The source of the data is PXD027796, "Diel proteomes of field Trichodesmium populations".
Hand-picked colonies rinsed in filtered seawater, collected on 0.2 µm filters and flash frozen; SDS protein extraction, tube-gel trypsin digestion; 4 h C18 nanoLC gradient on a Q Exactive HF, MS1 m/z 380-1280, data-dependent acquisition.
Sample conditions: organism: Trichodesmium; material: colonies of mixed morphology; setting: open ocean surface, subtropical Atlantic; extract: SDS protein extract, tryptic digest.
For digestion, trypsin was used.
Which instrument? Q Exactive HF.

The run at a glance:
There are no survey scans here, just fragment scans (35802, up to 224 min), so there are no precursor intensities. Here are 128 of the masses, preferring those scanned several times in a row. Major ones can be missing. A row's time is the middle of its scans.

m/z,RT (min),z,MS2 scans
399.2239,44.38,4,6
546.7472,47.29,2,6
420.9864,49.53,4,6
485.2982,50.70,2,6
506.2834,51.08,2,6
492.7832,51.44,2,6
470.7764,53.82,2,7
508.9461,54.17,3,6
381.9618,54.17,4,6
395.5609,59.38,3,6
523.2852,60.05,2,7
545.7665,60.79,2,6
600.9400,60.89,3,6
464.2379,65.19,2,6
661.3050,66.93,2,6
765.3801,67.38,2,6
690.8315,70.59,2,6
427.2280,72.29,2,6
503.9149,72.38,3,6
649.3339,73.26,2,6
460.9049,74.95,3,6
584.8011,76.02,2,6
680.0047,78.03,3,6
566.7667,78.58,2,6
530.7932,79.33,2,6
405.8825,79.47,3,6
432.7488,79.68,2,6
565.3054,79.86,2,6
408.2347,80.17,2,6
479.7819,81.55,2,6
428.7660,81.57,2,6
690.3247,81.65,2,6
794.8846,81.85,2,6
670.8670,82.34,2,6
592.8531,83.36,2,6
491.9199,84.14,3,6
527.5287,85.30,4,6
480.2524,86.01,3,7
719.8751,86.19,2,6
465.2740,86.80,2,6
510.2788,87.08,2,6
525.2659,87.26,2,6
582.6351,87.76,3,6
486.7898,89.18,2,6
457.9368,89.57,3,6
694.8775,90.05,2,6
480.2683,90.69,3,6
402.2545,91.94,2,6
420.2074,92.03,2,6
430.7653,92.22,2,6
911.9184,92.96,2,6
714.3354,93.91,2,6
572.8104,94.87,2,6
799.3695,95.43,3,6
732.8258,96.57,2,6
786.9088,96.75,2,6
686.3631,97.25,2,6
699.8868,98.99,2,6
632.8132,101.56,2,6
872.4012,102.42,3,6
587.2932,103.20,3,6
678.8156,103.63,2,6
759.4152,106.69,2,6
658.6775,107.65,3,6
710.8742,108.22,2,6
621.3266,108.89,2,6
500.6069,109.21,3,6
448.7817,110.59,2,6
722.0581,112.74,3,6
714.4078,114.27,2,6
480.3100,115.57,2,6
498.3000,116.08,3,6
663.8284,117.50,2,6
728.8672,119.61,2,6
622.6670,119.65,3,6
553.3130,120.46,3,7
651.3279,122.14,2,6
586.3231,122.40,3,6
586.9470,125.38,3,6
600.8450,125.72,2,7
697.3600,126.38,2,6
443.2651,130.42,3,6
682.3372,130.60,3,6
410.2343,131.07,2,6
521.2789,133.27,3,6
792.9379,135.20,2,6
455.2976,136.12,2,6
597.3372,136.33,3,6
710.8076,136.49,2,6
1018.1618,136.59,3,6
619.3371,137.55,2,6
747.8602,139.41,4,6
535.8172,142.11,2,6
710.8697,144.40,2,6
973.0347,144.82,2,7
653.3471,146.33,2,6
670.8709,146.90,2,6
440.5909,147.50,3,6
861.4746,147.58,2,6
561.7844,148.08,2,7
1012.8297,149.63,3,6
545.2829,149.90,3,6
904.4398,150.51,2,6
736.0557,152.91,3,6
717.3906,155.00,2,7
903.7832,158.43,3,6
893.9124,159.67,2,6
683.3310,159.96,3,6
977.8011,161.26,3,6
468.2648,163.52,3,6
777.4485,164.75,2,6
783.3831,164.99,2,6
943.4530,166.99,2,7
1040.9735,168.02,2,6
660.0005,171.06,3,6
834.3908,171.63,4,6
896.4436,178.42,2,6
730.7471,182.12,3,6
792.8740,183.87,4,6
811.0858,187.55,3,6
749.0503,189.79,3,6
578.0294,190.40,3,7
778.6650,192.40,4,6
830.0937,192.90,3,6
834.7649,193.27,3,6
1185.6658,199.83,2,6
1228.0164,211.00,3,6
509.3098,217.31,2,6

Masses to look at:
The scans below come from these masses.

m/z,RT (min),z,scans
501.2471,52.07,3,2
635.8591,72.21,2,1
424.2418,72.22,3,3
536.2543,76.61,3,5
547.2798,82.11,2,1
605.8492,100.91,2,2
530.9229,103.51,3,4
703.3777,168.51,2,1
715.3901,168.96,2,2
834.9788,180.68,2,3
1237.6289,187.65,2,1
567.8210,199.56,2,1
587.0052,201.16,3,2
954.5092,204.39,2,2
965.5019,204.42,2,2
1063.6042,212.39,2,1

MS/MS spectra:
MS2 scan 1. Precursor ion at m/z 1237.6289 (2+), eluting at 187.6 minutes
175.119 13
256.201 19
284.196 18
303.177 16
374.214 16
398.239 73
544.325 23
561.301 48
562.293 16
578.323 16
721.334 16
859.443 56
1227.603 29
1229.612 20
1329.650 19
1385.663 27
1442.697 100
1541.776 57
Assignments:
175.119 y1 +R
303.177 y3 +GA
374.214 y4 +A
544.325 y6 +GI
859.443 y8 +EW
1227.603 y12
1385.663 y14 +GT
1442.697 y15 +G
1541.776 y16 +V
284.196 b2 +[Carbamidomethyl]-LI
398.239 b3 +N
561.301 b4 +Y
721.334 b5 +C[Carbamidomethyl]
256.201 a2
Possible peptides:
- [Carbamidomethyl]-LINYC[Carbamidomethyl]LVVGGTGPVDEWGIAGAR (75%)

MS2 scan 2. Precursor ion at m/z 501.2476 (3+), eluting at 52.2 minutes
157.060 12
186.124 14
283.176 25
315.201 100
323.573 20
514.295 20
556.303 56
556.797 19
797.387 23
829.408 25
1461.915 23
Assignments:
315.201 y3 +PAK
514.295 y5 +AQ
829.408 y7 +WE
556.303 y10(2+) +PGK
157.060 b2-H2O
186.124 int. GK
283.176 int. PGK
Possible peptides:
- SSDTPGKWEAQPAK (90%)

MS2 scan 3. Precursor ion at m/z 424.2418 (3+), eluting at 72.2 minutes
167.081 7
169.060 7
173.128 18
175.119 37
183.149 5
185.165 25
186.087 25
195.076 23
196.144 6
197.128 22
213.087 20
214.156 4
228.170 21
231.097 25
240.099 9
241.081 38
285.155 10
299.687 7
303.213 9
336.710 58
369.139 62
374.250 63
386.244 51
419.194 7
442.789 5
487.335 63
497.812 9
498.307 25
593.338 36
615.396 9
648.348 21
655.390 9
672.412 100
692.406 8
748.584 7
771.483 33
Assignments:
175.119 y1 +R
303.213 y2 +K
374.250 y3 +A
487.335 y4 +I
615.396 y5 +Q
672.412 y6 +G
336.710 y6(2+)
771.483 y7 +V
386.244 y7(2+)
442.789 y8(2+) +L
299.687 y5-NH3(2+)
655.390 y6-NH3
498.307 y9-NH3(2+)
241.081 b2-H2O
369.139 b3-H2O
231.097 a2
186.087 int. GQ
285.155 int. VGQ
Possible peptides:
- EEQLVGQIAKR (99%)

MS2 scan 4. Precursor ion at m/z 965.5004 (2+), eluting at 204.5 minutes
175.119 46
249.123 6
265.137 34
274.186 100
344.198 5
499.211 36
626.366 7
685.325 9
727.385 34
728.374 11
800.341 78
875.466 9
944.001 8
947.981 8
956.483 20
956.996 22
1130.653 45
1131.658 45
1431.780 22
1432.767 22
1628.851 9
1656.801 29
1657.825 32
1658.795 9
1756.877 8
Assignments:
175.119 y1 +R
274.186 y2 +V
1130.653 y10
1431.780 y13 +VSD
249.123 b2 +FT
499.211 b4 +ID[Cation:Na]
800.341 b7 +VSD
1656.801 b15
344.198 b3-H2O
956.483 p-H2O(2+)
956.996 p-NH3(2+)
1131.658 y10 M+1
Possible peptides:
- FTIDVSDFIPVTLGEVR + a sodium ion in place of a proton (+21.982 Da) (site open) (40%)

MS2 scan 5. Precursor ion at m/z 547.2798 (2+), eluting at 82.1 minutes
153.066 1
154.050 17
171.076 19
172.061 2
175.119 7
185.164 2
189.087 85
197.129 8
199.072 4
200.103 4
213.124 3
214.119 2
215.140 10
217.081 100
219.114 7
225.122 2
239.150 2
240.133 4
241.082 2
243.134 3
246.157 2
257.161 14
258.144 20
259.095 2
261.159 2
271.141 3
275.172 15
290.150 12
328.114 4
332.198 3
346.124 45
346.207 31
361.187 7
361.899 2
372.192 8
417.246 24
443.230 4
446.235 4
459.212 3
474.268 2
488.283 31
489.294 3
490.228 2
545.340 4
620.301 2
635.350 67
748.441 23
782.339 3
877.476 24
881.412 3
Assignments:
275.172 y2 +QK
346.207 y3 +A
417.246 y4 +A
488.283 y5 +A
635.350 y6 +F
748.441 y7 +I
877.476 y8 +E
217.081 b2 +SE
346.124 b3 +E
459.212 b4 +I
257.161 y2-H2O
258.144 y2-NH3
199.072 b2-H2O
328.114 b3-H2O
189.087 a2
200.103 int. AQ
214.119 int. AAA
215.140 int. EI-CO
219.114 int. FA
225.122 int. EI-H2O
241.082 int. EE-H2O
243.134 int. EI
259.095 int. EE
261.159 int. IF
271.141 int. AAQ
290.150 int. FAA
332.198 int. IFA
361.187 int. FAAA
Possible peptides:
- SEEIFAAAQK (99%)

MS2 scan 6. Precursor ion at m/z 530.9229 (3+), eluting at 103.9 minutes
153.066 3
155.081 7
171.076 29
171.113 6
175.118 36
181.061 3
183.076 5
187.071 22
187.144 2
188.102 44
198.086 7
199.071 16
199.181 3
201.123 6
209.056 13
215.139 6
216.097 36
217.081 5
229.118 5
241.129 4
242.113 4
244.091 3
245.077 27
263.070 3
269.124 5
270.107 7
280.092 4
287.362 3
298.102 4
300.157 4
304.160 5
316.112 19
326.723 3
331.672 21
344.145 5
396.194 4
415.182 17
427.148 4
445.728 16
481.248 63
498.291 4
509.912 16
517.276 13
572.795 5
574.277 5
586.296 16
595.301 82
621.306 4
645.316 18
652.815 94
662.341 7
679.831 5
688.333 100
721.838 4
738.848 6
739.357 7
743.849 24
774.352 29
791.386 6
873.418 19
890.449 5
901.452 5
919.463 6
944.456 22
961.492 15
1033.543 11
Assignments:
175.118 y1 +R
304.160 y2 +E
662.341 y5 +AMR
331.672 y5(2+)
791.386 y6 +E
396.194 y6(2+)
890.449 y7 +V
445.728 y7(2+)
961.492 y8 +A
481.248 y8(2+)
595.301 y10(2+) +EV
652.815 y11(2+) +D
688.333 y12(2+) +A
216.097 b2 +NT
574.277 y4-NH3
645.316 y5-NH3
774.352 y6-NH3
873.418 y7-NH3
944.456 y8-NH3
586.296 y10-H2O(2+)
198.086 b2-H2O
199.071 b2-NH3
269.124 b3-H2O
270.107 b3-NH3
188.102 a2
171.113 int. VA
187.071 int. AD
201.123 int. EV-CO
217.081 int. DE-CO
229.118 int. EV
245.077 int. DE
298.102 int. ADE-H2O
300.157 int. EVA
316.112 int. ADE
344.145 int. DEV
415.182 int. ADEV
Possible peptides:
- NTADEVAVEAMRER (99%)

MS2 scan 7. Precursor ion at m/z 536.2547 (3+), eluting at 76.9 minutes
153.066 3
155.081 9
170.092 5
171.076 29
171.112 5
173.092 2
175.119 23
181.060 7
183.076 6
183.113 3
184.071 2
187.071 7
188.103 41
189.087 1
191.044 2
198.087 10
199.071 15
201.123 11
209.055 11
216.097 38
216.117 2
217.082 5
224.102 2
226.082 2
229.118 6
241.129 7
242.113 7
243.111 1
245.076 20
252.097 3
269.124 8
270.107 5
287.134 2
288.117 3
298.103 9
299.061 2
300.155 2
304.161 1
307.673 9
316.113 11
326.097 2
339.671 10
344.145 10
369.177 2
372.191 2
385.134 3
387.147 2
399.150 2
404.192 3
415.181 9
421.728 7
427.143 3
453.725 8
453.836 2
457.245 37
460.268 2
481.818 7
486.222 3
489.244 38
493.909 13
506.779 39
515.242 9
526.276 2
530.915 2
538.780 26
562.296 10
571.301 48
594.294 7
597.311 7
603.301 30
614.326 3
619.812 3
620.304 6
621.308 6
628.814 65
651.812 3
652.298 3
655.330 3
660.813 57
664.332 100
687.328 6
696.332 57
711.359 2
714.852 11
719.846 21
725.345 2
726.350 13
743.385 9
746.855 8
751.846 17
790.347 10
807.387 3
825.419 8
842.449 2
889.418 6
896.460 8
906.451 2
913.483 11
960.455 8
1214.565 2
Compared with scan 6, this peptide measures about 16.00 Da heavier. The peaks in common include that scan's b2, y1 and y2. Shifted by that mass, divided by the ion's charge: that scan's y5(2+) to 339.671, y6(2+) to 404.192, y7 to 906.451, y7(2+) to 453.725, y8(2+) to 489.244.
Assignments:
175.119 y1 +R
304.161 y2 +E
339.671 y5(2+) +AM[Oxidation]R
404.192 y6(2+) +E
906.451 y7 +V
453.725 y7(2+)
489.244 y8(2+) +A
538.780 y9(2+) +V
603.301 y10(2+) +E
660.813 y11(2+) +D
696.332 y12(2+) +A
746.855 y13(2+) +T
216.097 b2 +NT
287.134 b3 +A
652.298 b12(2+)
307.673 y5-CH4SO(2+)
790.347 y6-NH3
372.191 y6-CH4SO(2+)
842.449 y7-CH4SO
889.418 y7-NH3
421.728 y7-CH4SO(2+)
913.483 y8-CH4SO
960.455 y8-NH3
457.245 y8-CH4SO(2+)
506.779 y9-CH4SO(2+)
571.301 y10-CH4SO(2+)
594.294 y10-H2O(2+)
628.814 y11-CH4SO(2+)
651.812 y11-H2O(2+)
664.332 y12-CH4SO(2+)
687.328 y12-H2O(2+)
714.852 y13-CH4SO(2+)
198.087 b2-H2O
199.071 b2-NH3
269.124 b3-H2O
270.107 b3-NH3
385.134 b4-NH3
188.103 a2
288.117 int. TAD
298.103 int. ADE-H2O
300.155 int. EVA
316.113 int. ADE
344.145 int. DEV
415.181 int. ADEV
Possible peptides:
- NTADEVAVEAM[Oxidation]RER (99%)

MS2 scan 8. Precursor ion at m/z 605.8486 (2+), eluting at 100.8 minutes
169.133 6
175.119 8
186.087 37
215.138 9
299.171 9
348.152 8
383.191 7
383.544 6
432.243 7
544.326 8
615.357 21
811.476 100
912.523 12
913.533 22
Assignments:
175.119 y1 +R
615.357 y6
811.476 y8 +PV
912.523 y9 +T
186.087 b2 +AN
299.171 b3 +L
383.191 b4-NH3
215.138 int. LT
Possible peptides:
- ANLTPVAIAQGR (99%)

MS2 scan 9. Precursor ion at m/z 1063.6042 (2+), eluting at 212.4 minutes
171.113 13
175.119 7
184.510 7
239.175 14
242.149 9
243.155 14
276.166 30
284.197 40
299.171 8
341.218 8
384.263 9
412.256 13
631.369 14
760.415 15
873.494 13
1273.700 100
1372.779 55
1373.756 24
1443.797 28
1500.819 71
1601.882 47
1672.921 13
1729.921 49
Assignments:
175.119 y1 +R
276.166 y2 +T
631.369 y5 +LLE
760.415 y6 +E
873.494 y7 +L
1273.700 y11
1372.779 y12 +V
1443.797 y13 +A
1500.819 y14 +G
1601.882 y15 +T
1672.921 y16 +A
1729.921 y17 +G
171.113 b2 +VA
284.197 b3 +I
242.149 int. LGA
Possible peptides:
- VAILGATGAVGTELLELLETR (99%)

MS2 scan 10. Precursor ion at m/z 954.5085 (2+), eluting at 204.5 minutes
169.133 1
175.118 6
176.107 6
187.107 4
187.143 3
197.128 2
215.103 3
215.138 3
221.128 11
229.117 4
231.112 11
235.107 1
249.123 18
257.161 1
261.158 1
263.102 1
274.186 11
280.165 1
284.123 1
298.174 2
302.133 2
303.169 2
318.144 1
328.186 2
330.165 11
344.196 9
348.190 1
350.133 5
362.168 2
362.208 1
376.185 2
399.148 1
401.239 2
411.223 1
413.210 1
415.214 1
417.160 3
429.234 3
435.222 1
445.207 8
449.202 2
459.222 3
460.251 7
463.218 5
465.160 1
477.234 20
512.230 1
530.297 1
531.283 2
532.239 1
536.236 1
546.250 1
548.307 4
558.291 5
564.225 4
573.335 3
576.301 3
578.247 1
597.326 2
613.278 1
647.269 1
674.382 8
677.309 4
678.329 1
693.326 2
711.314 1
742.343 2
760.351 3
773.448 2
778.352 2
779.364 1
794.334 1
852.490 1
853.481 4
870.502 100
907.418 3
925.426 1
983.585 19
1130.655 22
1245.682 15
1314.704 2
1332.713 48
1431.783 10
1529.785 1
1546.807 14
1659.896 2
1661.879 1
Assignments:
175.118 y1 +R
274.186 y2 +V
460.251 y4 +GE
573.335 y5 +L
674.382 y6 +T
773.448 y7 +V
870.502 y8 +P
983.585 y9 +I
1130.655 y10 +F
1245.682 y11 +D
1332.713 y12 +S
1431.783 y13 +V
1546.807 y14 +D
1659.896 y15 +I
249.123 b2 +FT
362.208 b3 +I
477.234 b4 +D
576.301 b5 +V
925.426 b8 +SDF
257.161 y2-NH3
852.490 y8-H2O
853.481 y8-NH3
1314.704 y12-H2O
1529.785 y14-NH3
231.112 b2-H2O
344.196 b3-H2O
459.222 b4-H2O
558.291 b5-H2O
760.351 b7-H2O
907.418 b8-H2O
221.128 a2
548.307 a5
169.133 int. PV-CO
187.107 int. VS
187.143 int. TI-CO
197.128 int. PV
215.103 int. DV
215.138 int. TI
229.117 int. ID
235.107 int. DF-CO
261.158 int. FI
263.102 int. DF
280.165 int. PVT-H2O
284.123 int. DVS-H2O
298.174 int. PVT
302.133 int. DVS
328.186 int. IDV
330.165 int. TID
350.133 int. SDF
376.185 int. DFI
415.214 int. IDVS
417.160 int. DVSD
429.234 int. TIDV
449.202 int. VSDF
463.218 int. SDFI
597.326 int. PVTLGE
Possible peptides:
- FTIDVSDFIPVTLGEVR (99%)

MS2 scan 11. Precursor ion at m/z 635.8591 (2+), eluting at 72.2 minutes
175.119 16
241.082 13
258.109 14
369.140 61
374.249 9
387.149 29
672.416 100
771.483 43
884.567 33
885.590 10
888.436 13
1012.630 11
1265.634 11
The same neutral mass as scan 3, in a different charge state and at about the same time. Shared peaks include that scan's y1, y3, y6 and y7.
Assignments:
175.119 y1 +R
374.249 y3 +AK
672.416 y6 +GQI
771.483 y7 +V
884.567 y8 +L
1012.630 y9 +Q
387.149 b3 +EEQ
241.082 b2-H2O
369.140 b3-H2O
258.109 int. EQ
Possible peptides:
- EEQLVGQIAKR (99%)

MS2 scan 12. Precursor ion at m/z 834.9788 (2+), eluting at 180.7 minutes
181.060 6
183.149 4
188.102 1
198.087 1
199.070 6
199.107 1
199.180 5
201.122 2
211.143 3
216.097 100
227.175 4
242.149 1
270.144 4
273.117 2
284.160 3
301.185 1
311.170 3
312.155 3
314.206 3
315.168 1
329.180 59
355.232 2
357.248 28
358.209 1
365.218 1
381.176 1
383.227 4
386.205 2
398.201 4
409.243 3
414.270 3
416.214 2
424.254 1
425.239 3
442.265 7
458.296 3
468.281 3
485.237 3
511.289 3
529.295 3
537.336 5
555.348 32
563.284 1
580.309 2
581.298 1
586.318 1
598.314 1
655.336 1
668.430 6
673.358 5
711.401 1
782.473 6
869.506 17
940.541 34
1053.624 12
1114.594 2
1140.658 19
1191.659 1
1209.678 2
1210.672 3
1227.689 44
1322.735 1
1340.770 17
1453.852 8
Assignments:
329.180 y3 +E[Dehydrated]AK
586.318 y5 +KE
529.295 y9(2+)
1227.689 y11 +LG
227.175 b2 +LL
442.265 b4 +TN
555.348 b5 +L
869.506 b8 +GEK
1340.770 b12
201.122 y2-NH3
311.170 y3-H2O
312.155 y3-NH3
1209.678 y11-H2O
1210.672 y11-NH3
424.254 b4-H2O
425.239 b4-NH3
537.336 b5-H2O
199.180 a2
414.270 a4
188.102 int. TN-CO
198.087 int. TN-H2O
216.097 int. TN
315.168 int. GEK
Possible peptides:
- LLTNLGEKLTKEE[Dehydrated]AK (50%)

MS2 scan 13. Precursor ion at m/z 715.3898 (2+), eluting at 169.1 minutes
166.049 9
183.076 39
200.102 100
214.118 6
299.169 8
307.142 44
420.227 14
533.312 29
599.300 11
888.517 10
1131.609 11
Assignments:
307.142 y2 +C[Carbamidomethyl]K
420.227 y3 +L
533.312 y4 +I
888.517 y7 +LEI
1131.609 y9 +NE
200.102 b2 +AQ
299.169 b3 +V
183.076 b2-NH3
214.118 int. VN
Possible peptides:
- AQVNELEIILC[Carbamidomethyl]K (99%)

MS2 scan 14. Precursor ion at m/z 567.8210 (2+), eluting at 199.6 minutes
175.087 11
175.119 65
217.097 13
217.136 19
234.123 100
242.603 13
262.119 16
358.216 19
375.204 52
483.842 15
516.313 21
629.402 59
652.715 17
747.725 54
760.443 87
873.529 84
Assignments: nothing assigned
Possible peptides: unassigned

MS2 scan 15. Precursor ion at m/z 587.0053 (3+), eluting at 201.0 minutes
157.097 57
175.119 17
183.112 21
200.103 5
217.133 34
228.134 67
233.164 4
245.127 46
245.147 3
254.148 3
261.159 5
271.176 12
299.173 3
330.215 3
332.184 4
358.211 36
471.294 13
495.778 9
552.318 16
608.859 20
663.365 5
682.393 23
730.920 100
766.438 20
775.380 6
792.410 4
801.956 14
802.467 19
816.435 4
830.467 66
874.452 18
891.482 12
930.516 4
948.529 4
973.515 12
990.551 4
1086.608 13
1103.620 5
Assignments: nothing assigned
Possible peptides: none found

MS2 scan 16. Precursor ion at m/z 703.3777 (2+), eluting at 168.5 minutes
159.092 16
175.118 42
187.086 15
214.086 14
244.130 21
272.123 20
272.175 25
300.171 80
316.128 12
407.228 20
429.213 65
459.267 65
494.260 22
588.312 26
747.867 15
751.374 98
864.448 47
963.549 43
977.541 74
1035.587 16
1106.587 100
Assignments:
175.118 y1 +R
459.267 y4 +GVQ
588.312 y5 +E
751.374 y6 +Y
864.448 y7 +I
977.541 y8 +L
1106.587 y9 +E
300.171 b2 +IW
429.213 b3 +E
272.175 a2
316.128 int. WE
159.092 immonium W
Possible peptides:
- IWELIYEGVQR (99%)

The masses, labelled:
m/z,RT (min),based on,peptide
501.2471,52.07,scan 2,SSDTPGKWEAQPAK
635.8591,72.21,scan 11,EEQLVGQIAKR
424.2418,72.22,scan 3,EEQLVGQIAKR
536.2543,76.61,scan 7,NTADEVAVEAM[Oxidation]RER
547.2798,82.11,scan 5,SEEIFAAAQK
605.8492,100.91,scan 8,ANLTPVAIAQGR
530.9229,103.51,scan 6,NTADEVAVEAMRER
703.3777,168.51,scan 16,IWELIYEGVQR
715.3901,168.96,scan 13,AQVNELEIILC[Carbamidomethyl]K
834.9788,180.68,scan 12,LLTNLGEKLTKEE[Dehydrated]AK (only a guess)
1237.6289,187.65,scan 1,[Carbamidomethyl]-LINYC[Carbamidomethyl]LVVGGTGPVDEWGIAGAR (uncertain)
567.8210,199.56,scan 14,unassigned
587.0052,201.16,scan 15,unassigned
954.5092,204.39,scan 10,FTIDVSDFIPVTLGEVR
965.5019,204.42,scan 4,"FTIDVSDFIPVTLGEVR and a sodium ion in place of a proton (+21.982 Da), position not fixed by the fragments (only a guess)"
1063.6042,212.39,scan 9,VAILGATGAVGTELLELLETR